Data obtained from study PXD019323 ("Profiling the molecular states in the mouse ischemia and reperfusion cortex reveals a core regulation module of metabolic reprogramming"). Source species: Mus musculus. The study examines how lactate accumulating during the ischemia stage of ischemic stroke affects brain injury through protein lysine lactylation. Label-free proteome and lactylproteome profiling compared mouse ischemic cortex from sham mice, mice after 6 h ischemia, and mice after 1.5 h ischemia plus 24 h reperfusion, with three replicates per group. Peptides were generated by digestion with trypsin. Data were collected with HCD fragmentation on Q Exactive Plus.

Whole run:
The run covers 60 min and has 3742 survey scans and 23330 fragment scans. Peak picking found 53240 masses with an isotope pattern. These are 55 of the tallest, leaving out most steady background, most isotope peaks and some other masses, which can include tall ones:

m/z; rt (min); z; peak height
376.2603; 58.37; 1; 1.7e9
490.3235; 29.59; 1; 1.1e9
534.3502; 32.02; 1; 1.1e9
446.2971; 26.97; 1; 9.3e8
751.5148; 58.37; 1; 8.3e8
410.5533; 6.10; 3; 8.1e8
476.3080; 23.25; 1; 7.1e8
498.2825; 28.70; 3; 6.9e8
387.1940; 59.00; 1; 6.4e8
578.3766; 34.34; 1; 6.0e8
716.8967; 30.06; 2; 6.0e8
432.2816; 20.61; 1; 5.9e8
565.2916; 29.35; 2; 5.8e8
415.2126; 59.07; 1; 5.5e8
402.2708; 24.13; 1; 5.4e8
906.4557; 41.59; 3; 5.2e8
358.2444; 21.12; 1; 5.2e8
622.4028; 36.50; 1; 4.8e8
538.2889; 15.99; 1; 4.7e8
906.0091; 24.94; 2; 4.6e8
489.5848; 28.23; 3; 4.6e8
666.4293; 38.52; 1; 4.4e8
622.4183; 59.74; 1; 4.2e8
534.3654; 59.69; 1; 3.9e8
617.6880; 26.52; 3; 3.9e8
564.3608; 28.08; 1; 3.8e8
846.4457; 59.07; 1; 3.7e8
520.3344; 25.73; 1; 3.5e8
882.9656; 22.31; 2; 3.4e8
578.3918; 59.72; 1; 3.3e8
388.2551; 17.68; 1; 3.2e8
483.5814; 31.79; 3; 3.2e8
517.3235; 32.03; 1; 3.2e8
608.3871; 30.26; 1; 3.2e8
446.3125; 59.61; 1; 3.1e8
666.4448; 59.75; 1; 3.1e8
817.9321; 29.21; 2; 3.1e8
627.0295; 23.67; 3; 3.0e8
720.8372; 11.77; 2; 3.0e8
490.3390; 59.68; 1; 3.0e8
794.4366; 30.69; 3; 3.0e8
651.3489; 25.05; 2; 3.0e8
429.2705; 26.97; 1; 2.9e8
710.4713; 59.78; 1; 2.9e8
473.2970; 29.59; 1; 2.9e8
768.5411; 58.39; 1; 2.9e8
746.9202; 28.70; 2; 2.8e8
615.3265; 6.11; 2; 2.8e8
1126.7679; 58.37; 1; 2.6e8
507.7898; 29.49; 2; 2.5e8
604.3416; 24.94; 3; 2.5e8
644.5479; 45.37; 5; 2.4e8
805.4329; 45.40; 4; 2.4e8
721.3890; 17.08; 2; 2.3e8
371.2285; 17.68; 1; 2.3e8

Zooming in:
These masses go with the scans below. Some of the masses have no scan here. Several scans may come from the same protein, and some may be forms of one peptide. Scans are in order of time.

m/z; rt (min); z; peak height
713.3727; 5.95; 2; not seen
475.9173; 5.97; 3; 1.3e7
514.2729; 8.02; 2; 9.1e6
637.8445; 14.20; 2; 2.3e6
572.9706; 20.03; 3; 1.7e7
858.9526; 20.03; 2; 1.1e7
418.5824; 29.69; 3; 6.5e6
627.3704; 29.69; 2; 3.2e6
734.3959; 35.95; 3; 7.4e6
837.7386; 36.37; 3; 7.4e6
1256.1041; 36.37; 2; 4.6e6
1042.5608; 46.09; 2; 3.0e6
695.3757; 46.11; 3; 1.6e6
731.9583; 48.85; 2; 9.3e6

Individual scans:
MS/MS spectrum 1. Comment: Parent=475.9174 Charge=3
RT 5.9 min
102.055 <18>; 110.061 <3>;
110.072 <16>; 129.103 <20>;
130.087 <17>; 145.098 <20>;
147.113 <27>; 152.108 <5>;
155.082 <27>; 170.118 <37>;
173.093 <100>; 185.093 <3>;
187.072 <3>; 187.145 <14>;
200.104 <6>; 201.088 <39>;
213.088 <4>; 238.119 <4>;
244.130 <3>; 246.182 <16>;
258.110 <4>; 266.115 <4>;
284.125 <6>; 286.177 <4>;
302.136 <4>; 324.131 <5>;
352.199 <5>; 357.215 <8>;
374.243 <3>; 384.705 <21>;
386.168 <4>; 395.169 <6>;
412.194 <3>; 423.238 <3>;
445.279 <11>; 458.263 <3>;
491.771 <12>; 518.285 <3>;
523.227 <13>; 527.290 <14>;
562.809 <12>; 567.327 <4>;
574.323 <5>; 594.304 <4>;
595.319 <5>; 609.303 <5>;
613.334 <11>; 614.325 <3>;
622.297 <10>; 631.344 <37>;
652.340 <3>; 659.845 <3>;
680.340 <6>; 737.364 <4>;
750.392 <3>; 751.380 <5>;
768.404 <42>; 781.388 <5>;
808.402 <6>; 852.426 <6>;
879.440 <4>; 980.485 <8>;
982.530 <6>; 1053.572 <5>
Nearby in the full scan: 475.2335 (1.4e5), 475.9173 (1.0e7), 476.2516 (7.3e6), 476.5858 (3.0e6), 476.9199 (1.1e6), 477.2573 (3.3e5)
Matched peaks:
a2	173.093
y7	768.404
b2	201.088
y6	631.344
y1	147.113
y7 2+	384.705
y1-H2O	129.103
imm. E	102.055
y1-NH3	130.087
y2	246.182
imm. H	110.072
y9 2+	527.290
y8 2+	491.771
y10 2+	562.809
y4	445.279
y11 2+	613.334
y3-NH3	357.215
b3-H2O	284.125
b8	852.426
internal HGEA	395.169
internal AQ	200.104
y8	982.530
y7-NH3	751.380
internal HGE	324.131
internal K[hydroxyisobutyryl]H	352.199
y5	574.323
y9	1053.572
internal GEAQ	386.168
b3	302.136
internal AK[hydroxyisobutyryl]	286.177
internal GEA	258.110
internal AK[hydroxyisobutyryl]H	423.238
y9-H2O 2+	518.285
y3	374.243
internal GE	187.072
internal TAAK[hydroxyisobutyryl]	458.263
y7-H2O	750.392
internal TAA	244.130
Putative peptide: AETAAK[hydroxyisobutyryl]HGEAQVK
Estimated probability: 0.90
From: Phosphoglycerate mutase 1 (Pgam1, Q9DBJ1)

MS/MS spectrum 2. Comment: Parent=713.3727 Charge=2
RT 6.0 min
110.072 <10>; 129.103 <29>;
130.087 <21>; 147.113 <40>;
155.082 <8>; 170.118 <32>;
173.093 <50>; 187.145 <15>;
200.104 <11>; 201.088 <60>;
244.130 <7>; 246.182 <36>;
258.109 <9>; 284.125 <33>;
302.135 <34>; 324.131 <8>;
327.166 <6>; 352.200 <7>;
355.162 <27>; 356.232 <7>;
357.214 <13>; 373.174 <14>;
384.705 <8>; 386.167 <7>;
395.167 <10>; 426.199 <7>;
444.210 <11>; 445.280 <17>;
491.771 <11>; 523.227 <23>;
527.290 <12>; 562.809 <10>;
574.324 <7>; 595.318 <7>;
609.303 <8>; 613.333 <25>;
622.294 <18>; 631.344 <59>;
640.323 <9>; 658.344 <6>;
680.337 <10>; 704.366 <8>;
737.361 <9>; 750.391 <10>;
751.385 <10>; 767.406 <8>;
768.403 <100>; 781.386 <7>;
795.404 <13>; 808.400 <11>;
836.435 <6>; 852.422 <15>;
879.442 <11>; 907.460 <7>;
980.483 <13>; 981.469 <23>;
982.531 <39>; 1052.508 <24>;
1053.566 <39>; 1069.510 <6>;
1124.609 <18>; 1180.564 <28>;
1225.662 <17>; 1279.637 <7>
Same neutral mass as scan 1, in a different charge state and at about the same time. Shared peaks include that scan's y7, y7 2+, y8, y8 2+, y9, y9 2+, y10 2+ and y11 2+.
Matched peaks:
y7	768.403
b2	201.088
y6	631.344
a2	173.093
y1	147.113
y9	1053.566
y8	982.531
y2	246.182
b3	302.135
b3-H2O	284.125
y1-H2O	129.103
b11	1180.564
b4-H2O	355.162
y11 2+	613.333
b10	1052.508
b9	981.469
y1-NH3	130.087
y10	1124.609
y4	445.280
y11	1225.662
b8	852.422
b4	373.174
y3-NH3	357.214
b7	795.404
y9 2+	527.290
b5	444.210
y8 2+	491.771
internal AQ	200.104
y10 2+	562.809
internal HGEA	395.167
imm. H	110.072
y7-H2O	750.391
b12 2+	640.323
internal GEA	258.109
y7 2+	384.705
p-H2O 2+	704.366
internal HGE	324.131
a7	767.406
internal K[hydroxyisobutyryl]H	352.200
b5-H2O	426.199
internal GEAQ	386.167
y5	574.324
internal TAA	244.130
b12	1279.637
y3-H2O	356.232
b6	658.344
Putative peptide: AETAAK[hydroxyisobutyryl]HGEAQVK
Estimated probability: 0.90
From: Phosphoglycerate mutase 1 (Pgam1, Q9DBJ1)

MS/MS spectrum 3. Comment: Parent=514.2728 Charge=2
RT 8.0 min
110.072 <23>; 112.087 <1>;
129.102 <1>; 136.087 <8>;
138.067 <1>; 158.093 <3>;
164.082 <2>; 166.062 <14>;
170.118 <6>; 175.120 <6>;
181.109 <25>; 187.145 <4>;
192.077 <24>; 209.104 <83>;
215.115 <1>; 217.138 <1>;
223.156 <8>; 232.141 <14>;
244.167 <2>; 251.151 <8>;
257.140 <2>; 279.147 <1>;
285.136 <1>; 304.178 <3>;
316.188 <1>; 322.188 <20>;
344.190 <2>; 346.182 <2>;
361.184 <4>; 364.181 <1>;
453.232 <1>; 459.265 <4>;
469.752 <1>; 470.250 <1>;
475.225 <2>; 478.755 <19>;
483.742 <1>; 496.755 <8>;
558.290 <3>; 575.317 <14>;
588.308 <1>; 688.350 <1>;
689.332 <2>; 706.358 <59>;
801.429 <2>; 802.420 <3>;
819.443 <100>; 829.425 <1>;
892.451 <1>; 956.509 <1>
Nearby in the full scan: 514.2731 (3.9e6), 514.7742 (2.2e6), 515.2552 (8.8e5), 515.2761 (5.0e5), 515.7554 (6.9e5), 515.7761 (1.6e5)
Matched peaks:
y6	819.443
b2	209.104
y5	706.358
a2	181.109
imm. H	110.072
b3	322.188
y7 2+	478.755
y4	575.317
y2	232.141
internal HL	251.151
internal HL-CO	223.156
y1	175.120
y3	361.184
internal LMK[hydroxyisobutyryl]	459.265
b3-H2O	304.178
y1-NH3	158.093
y6-NH3	802.420
y4-NH3	558.290
internal MK[hydroxyisobutyryl]	346.182
y6-H2O	801.429
internal MK[hydroxyisobutyryl]E	475.225
y5-NH3	689.332
y5-H2O	688.350
y7	956.509
imm. R-NH3	112.087
y7-H2O 2+ 13C	470.250
y7-H2O 2+	469.752
b4	453.232
y2-NH3	215.115
internal LMK[hydroxyisobutyryl]E	588.308
Putative peptide: AHLMK[hydroxyisobutyryl]EGR
Estimated probability: 0.90
From: Protein phosphatase 3 catalytic subunit alpha (Ppp3ca, P63328)

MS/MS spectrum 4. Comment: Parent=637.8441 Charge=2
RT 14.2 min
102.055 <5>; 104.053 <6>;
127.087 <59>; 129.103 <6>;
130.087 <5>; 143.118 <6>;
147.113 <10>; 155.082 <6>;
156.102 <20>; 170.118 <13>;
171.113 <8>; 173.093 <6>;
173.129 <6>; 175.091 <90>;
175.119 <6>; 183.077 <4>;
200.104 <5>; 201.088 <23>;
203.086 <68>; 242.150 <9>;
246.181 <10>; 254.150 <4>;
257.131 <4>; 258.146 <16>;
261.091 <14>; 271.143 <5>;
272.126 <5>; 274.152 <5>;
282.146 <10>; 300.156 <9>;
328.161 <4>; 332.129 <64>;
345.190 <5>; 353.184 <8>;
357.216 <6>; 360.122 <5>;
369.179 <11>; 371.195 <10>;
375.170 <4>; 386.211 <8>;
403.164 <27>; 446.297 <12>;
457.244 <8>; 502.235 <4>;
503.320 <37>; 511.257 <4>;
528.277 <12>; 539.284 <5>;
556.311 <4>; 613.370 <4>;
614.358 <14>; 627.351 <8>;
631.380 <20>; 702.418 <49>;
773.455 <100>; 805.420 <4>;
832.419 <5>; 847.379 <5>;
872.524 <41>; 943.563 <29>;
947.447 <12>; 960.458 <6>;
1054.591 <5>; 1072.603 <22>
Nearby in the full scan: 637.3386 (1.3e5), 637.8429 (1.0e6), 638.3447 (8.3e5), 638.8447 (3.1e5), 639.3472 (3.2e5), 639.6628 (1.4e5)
Matched peaks:
y7	773.455
a2	175.091
b2	203.086
b3	332.129
y6	702.418
y8	872.524
y4	503.320
y9	943.563
b4	403.164
internal EA	201.088
y10	1072.603
y5	631.380
internal GK[Lactyl]	258.146
y5-NH3	614.358
internal ME	261.091
y3	446.297
y1	147.113
internal EAV-H2O	282.146
y2	246.181
internal EAVA	371.195
internal EAV	300.156
internal AVA	242.150
internal AV	171.113
internal AQGK[Lactyl]	457.244
y1-H2O	129.103
internal EA-CO	173.093
internal AV-CO	143.118
imm. M	104.053
internal GK[Lactyl]V	357.216
y1-NH3	130.087
internal AAQ	271.143
internal AQ	200.104
y10-H2O	1054.591
imm. E	102.055
b5	502.235
internal EA-H2O	183.077
a4	375.170
internal AAQG	328.161
Putative peptide: AMEAVAAQGK[Lactyl]VK
Estimated probability: 0.90
From: Phosphoglycerate mutase 1 (Pgam1, Q9DBJ1)

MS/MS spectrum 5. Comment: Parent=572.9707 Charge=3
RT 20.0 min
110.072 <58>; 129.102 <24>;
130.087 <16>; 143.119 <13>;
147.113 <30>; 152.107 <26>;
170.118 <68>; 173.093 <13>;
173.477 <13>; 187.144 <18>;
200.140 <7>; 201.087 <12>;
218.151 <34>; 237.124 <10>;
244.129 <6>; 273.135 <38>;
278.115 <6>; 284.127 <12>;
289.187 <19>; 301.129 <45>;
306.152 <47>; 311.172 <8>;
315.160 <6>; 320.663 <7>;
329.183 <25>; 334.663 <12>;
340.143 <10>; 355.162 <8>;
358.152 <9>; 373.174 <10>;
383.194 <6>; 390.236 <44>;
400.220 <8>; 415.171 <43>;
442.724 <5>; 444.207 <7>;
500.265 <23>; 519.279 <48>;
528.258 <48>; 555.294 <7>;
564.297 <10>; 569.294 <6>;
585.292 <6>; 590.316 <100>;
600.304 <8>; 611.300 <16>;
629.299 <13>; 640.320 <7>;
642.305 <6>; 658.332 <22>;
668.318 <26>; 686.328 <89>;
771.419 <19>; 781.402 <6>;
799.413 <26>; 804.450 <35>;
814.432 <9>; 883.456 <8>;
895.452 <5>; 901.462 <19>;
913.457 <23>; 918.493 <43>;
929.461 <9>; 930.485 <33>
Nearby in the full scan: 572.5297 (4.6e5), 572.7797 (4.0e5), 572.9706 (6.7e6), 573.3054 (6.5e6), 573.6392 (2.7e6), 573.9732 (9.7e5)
Matched peaks:
y6	590.316
b7	686.328
imm. H	110.072
y5	519.279
b5	528.258
b6-H2O 2+	306.152
b2	301.129
y4	390.236
y8	918.493
b4	415.171
a2	273.135
y7	804.450
y2	218.151
y1	147.113
b8	799.413
b7-H2O	668.318
internal NK[hydroxyisobutyryl]	329.183
y1-H2O	129.102
b9	913.457
a5	500.265
a7	658.332
y3	289.187
a8	771.419
y8-NH3	901.462
y1-NH3	130.087
b6-H2O	611.300
internal TA	173.093
internal AE	201.087
b7-H2O 2+	334.663
internal AETA	373.174
b3-H2O	340.143
b10 2+	564.297
b3	358.152
internal NK[hydroxyisobutyryl]A	400.220
b10-H2O 2+	555.294
y2-H2O	200.140
b6 2+	315.160
internal YGG	278.115
internal TAA	244.129
b8-H2O	781.402
b9-H2O	895.452
Putative peptide: HYGGLTGLNK[hydroxyisobutyryl]AETAAK
Estimated probability: 0.90
From: Phosphoglycerate mutase 1 (Pgam1, Q9DBJ1) (or a close relative)

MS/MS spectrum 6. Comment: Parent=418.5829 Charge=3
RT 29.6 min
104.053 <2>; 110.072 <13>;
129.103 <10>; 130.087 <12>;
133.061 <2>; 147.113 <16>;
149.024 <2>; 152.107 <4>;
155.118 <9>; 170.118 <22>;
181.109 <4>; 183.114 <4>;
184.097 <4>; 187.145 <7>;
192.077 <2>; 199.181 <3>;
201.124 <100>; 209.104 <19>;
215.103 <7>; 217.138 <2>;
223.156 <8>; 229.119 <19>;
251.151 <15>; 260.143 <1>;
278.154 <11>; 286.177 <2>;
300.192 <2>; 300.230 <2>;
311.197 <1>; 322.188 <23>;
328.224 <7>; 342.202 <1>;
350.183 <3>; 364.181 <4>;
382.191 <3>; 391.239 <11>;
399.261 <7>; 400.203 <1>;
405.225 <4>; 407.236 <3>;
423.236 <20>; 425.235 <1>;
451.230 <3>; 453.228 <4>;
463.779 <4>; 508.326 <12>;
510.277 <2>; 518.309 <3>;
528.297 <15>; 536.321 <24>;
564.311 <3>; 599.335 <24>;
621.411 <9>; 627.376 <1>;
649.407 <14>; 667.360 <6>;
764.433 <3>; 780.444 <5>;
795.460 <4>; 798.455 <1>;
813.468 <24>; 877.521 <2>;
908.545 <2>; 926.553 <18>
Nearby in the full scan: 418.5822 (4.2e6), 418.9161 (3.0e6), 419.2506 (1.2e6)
Matched peaks:
internal LK[hydroxyisobutyryl]AH	536.321
y5	599.335
y6	813.468
internal AHL	322.188
internal K[hydroxyisobutyryl]AH	423.236
y7	926.553
y1	147.113
y4	528.297
imm. H	110.072
y1-NH3	130.087
y3	391.239
y2	278.154
y1-H2O	129.103
internal LK[hydroxyisobutyryl]A	399.261
b2	215.103
y7 2+	463.779
internal AHLM	453.228
internal HLM	382.191
y6 2+	407.236
a3	300.192
imm. M	104.053
y2-H2O	260.143
internal DIL	342.202
Putative peptide: VDILK[hydroxyisobutyryl]AHLMK
Estimated probability: 0.90
From: Protein phosphatase 3 catalytic subunit alpha (Ppp3ca, P63328)

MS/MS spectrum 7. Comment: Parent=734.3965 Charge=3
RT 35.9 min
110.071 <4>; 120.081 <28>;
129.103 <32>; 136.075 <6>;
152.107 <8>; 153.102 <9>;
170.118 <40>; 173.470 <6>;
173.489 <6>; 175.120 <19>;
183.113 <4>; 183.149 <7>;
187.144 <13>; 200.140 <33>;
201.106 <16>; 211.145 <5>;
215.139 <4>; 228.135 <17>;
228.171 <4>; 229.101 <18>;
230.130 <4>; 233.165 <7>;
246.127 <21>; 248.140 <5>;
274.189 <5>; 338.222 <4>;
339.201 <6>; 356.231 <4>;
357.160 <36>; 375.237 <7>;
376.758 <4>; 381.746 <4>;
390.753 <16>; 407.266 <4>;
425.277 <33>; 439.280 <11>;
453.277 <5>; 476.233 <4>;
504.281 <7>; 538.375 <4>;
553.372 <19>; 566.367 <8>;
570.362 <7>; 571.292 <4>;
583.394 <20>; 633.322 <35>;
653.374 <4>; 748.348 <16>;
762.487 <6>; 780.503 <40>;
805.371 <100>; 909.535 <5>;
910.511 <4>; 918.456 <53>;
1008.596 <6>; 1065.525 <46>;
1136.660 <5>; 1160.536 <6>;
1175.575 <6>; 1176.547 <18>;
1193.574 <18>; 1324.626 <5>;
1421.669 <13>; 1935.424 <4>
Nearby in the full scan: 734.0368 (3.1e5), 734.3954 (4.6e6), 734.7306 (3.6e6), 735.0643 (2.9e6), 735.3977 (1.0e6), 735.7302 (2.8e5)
Matched peaks:
y7	805.371
y8	918.456
y9	1065.525
b6	780.503
internal PMQ	357.160
y5	633.322
internal PIK[hydroxyisobutyryl]	425.277
a2	200.140
imm. F	120.081
internal KPIK[hydroxyisobutyryl]	553.372
y1	175.120
internal PM	229.101
y10-NH3	1176.547
y10	1193.574
b2	228.135
internal PM-CO	201.106
y6	748.348
b6 2+	390.753
y12	1421.669
b7 2+	439.280
b5	566.367
y4	504.281
internal PI-CO	183.149
y3	375.237
b8	1008.596
b6-H2O	762.487
b3-NH3	339.201
y10-H2O	1175.575
b4	453.277
y11	1324.626
y2	274.189
internal PI	211.145
b9	1136.660
a5	538.375
b3	356.231
b6-H2O 2+	381.746
internal K[hydroxyisobutyryl]PMQ	571.292
internal PIK[hydroxyisobutyryl]PM	653.374
b3-H2O	338.222
Putative peptide: NLKPIK[hydroxyisobutyryl]PMQFLGDEETVR
Estimated probability: 0.90
From: Phosphoglycerate mutase 1 (Pgam1, Q9DBJ1)

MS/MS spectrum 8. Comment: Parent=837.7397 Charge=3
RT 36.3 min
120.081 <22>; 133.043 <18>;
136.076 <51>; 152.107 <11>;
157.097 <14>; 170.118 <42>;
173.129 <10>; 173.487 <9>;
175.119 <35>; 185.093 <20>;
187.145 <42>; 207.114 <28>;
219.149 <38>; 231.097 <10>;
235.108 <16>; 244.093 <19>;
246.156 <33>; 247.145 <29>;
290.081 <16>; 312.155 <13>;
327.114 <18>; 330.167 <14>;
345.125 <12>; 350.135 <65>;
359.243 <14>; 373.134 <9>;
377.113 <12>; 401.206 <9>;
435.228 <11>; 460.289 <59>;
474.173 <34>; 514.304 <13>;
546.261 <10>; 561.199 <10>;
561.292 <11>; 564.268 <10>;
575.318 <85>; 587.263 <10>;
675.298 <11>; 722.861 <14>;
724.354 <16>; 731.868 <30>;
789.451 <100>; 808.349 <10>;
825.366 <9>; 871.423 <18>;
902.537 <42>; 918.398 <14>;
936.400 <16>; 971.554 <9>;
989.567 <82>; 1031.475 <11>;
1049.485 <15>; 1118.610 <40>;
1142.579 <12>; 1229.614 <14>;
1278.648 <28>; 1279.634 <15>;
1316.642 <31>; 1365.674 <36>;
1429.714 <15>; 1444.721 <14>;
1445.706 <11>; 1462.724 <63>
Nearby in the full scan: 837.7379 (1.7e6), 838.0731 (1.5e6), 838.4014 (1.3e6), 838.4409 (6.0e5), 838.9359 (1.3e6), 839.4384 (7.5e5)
Matched peaks:
y6	789.451
y5	575.318
y8	989.567
b3	350.135
y12	1462.724
y4	460.289
imm. Y	136.076
y7	902.537
y9	1118.610
y11	1365.674
y1	175.119
y2	246.156
y12 2+	731.868
a2	207.114
y10	1278.648
internal PS	185.093
internal DQ	244.093
imm. C(cam)	133.043
internal PSC[Carbamidomethyl]-H2O	327.114
b8	936.400
internal C[Carbamidomethyl]E	290.081
b2	235.108
b9	1049.485
internal K[hydroxyisobutyryl]D	330.167
y12-H2O	1444.721
y3	359.243
b8-H2O	918.398
y12-H2O 2+	722.861
internal PS-CO	157.097
internal SC[Carbamidomethyl]E	377.113
internal PSC[Carbamidomethyl]	345.125
b9-H2O	1031.475
b6-H2O	675.298
y12-NH3	1445.706
internal PSC[Carbamidomethyl]ES	561.199
b7	808.349
internal TE	231.097
b5-H2O	546.261
b5	564.268
internal EDQ	373.134
y8-H2O	971.554
internal ADLT	401.206
Putative peptide: YADLTEDQLPSC[Carbamidomethyl]ESLK[hydroxyisobutyryl]DTIAR
Estimated probability: 0.90
From: Phosphoglycerate mutase 1 (Pgam1, Q9DBJ1)

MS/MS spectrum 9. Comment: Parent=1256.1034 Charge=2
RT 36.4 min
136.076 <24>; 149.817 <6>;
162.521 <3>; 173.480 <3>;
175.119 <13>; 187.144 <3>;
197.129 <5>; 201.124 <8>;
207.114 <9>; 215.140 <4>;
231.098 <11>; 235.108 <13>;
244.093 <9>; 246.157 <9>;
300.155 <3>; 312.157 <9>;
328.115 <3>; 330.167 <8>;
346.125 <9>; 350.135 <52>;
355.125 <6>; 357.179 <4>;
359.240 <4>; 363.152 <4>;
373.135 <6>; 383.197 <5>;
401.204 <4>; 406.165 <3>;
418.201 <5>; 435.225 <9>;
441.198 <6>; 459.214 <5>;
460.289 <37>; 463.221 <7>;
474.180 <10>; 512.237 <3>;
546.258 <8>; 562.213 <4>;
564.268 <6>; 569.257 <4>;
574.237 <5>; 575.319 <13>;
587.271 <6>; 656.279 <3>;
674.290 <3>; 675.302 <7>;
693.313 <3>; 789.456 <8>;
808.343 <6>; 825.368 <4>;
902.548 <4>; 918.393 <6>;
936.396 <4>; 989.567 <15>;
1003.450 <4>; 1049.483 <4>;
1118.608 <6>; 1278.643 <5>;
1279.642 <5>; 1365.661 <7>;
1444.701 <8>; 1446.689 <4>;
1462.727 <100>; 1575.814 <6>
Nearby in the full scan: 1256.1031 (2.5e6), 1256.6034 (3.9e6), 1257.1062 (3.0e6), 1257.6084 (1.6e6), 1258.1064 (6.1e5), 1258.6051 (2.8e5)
Same neutral mass as scan 8, at another charge and at about the same time. Recurring here: scan 8's y4, y5, y6, y8, y9, y10, y11 and y12.
Matched peaks:
y12	1462.727
b3	350.135
y4	460.289
imm. Y	136.076
y8	989.567
y1	175.119
b2	235.108
y5	575.319
internal TE	231.098
y2	246.157
a4	435.225
internal DQ	244.093
internal TED	346.125
a2	207.114
y6	789.456
y12-H2O	1444.701
internal K[hydroxyisobutyryl]D	330.167
internal SL	201.124
b5-H2O	546.258
y11	1365.661
b6-H2O	675.302
b4	463.221
b5	564.268
y13	1575.814
internal EDQ	373.135
b8-H2O	918.393
y9	1118.608
b7	808.343
internal EDQ-H2O	355.125
y10 13C	1279.642
y10	1278.643
internal LT-H2O	197.129
internal ADLT	401.204
y3	359.240
b8	936.396
internal DQL	357.179
internal LT	215.140
b9	1049.483
internal ADL	300.155
b6	693.313
internal TED-H2O	328.115
internal LT-CO	187.144
Putative peptide: YADLTEDQLPSC[Carbamidomethyl]ESLK[hydroxyisobutyryl]DTIAR
Estimated probability: 0.90
From: Phosphoglycerate mutase 1 (Pgam1, Q9DBJ1)

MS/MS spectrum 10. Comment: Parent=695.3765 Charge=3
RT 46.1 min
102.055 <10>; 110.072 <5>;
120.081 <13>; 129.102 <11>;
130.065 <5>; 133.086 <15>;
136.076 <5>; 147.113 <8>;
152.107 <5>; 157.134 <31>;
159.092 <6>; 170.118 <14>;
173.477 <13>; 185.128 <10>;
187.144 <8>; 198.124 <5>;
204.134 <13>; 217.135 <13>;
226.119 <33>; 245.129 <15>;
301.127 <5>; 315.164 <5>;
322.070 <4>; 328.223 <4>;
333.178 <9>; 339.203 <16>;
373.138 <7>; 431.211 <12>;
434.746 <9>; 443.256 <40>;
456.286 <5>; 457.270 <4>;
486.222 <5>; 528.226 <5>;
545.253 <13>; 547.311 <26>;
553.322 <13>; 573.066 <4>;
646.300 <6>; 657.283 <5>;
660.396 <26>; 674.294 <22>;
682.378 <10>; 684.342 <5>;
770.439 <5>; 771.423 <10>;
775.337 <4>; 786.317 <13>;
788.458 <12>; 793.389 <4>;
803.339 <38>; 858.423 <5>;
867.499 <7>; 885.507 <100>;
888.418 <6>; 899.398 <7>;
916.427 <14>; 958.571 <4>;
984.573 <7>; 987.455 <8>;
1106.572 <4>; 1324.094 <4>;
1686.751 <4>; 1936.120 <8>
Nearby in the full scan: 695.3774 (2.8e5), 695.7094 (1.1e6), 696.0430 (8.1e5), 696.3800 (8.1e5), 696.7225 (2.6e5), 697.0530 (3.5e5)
Matched peaks:
y7	885.507
y7 2+	443.256
internal PFWNEE	803.339
internal PQ	226.119
a2	157.134
y4	547.311
y5	660.396
internal PFWNE	674.294
internal PQI	339.203
internal PF	245.129
internal PF-CO	217.135
imm. F	120.081
internal PFWN	545.253
y2	204.134
y6	788.458
internal PFW	431.211
y1-H2O	129.102
b2	185.128
internal PQIK[hydroxyisobutyryl]E	682.378
y6-NH3	771.423
imm. E	102.055
y7-NH3 2+	434.746
y3	333.178
b8	987.455
y1	147.113
internal NEE	373.138
y7-H2O	867.499
y8	984.573
imm. W	159.092
internal NEEI	486.222
internal WN	301.127
y3-H2O	315.164
y6-H2O	770.439
internal PQ-CO	198.124
b7	858.423
internal QIK[hydroxyisobutyryl]	456.286
internal IK[hydroxyisobutyryl]E	457.270
internal IK[hydroxyisobutyryl]	328.223
Putative peptide: ALPFWNEEIVPQIK[hydroxyisobutyryl]EGK
Estimated probability: 0.90
From: Phosphoglycerate mutase 1 (Pgam1, Q9DBJ1)

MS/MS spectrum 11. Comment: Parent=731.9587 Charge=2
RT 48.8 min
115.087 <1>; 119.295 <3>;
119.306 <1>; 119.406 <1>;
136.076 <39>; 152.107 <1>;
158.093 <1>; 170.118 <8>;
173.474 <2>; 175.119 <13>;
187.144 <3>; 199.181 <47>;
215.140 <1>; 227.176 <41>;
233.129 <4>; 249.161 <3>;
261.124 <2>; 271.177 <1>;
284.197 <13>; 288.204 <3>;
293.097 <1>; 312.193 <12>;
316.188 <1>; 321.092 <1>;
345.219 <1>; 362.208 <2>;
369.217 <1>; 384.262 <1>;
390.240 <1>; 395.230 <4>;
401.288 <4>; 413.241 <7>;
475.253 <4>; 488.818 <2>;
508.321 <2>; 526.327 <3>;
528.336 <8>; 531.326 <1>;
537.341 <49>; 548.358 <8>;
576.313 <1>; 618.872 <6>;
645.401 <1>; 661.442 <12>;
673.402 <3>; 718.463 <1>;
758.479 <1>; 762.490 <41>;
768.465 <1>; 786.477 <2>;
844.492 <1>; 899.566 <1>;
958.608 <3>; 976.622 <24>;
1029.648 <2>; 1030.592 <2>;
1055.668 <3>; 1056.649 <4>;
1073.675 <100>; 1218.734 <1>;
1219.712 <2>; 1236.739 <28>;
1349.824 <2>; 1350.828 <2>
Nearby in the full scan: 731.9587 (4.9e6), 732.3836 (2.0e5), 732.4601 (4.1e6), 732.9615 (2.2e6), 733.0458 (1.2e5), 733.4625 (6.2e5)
Matched peaks:
y8	1073.675
y8 2+	537.341
a2	199.181
y6	762.490
b2	227.176
imm. Y	136.076
y9	1236.739
y7	976.622
y1	175.119
internal PK[hydroxyisobutyryl]-CO	284.197
internal PK[hydroxyisobutyryl]	312.193
y5	661.442
y8-H2O 2+	528.336
y4	548.358
internal PK[hydroxyisobutyryl]T	413.241
y9 2+	618.872
internal YPK[hydroxyisobutyryl]	475.253
internal PK[hydroxyisobutyryl]T-H2O	395.230
y3	401.288
y8-NH3	1056.649
internal YP-CO	233.129
internal PK[hydroxyisobutyryl]TL	526.327
y8-H2O	1055.668
y2	288.204
internal TL-CO	187.144
y7-H2O	958.608
internal PK[hydroxyisobutyryl]TLFL	786.477
internal YP	261.124
internal TLF	362.208
y10 13C	1350.828
y10	1349.824
y7 2+	488.818
y9-NH3	1219.712
b3	390.240
y1-NH3	158.093
internal K[hydroxyisobutyryl]T	316.188
y4-NH3	531.326
y2-NH3	271.177
y3-NH3	384.262
internal TL	215.140
y9-H2O	1218.734
Putative peptide: ILYPK[hydroxyisobutyryl]TLFLLR
Estimated probability: 0.90
From: Protein phosphatase 3 catalytic subunit alpha (Ppp3ca, P63328)

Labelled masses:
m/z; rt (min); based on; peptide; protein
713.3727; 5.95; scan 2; AETAAK[hydroxyisobutyryl]HGEAQVK; Pgam1
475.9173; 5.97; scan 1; AETAAK[hydroxyisobutyryl]HGEAQVK; Pgam1
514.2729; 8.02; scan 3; AHLMK[hydroxyisobutyryl]EGR; Ppp3ca
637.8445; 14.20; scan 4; AMEAVAAQGK[Lactyl]VK; Pgam1
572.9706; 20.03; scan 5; HYGGLTGLNK[hydroxyisobutyryl]AETAAK; Pgam1 (or a close relative)
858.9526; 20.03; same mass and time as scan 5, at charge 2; HYGGLTGLNK[hydroxyisobutyryl]AETAAK; Pgam1 (or a close relative)
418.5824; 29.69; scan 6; VDILK[hydroxyisobutyryl]AHLMK; Ppp3ca
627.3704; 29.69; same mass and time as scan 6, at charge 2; VDILK[hydroxyisobutyryl]AHLMK; Ppp3ca
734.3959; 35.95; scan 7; NLKPIK[hydroxyisobutyryl]PMQFLGDEETVR; Pgam1
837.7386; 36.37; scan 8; YADLTEDQLPSC[Carbamidomethyl]ESLK[hydroxyisobutyryl]DTIAR; Pgam1
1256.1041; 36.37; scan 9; YADLTEDQLPSC[Carbamidomethyl]ESLK[hydroxyisobutyryl]DTIAR; Pgam1
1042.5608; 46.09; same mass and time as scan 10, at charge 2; ALPFWNEEIVPQIK[hydroxyisobutyryl]EGK; Pgam1
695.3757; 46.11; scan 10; ALPFWNEEIVPQIK[hydroxyisobutyryl]EGK; Pgam1
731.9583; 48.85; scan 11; ILYPK[hydroxyisobutyryl]TLFLLR; Ppp3ca

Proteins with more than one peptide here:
- Scans 1, 2, 4, 5, 7, 8, 9 and 10: 6 peptides of Phosphoglycerate mutase 1 (Pgam1, Q9DBJ1). These scans cover residues 91-113, 142-179, 223-240 and 242-253 of its 254 residues. 1 of the peptides could also come from a close relative.
- Scans 3, 6 and 11: 3 peptides of Protein phosphatase 3 catalytic subunit alpha (Ppp3ca, P63328). These scans cover residues 43-55 and 138-148 of its 521 residues.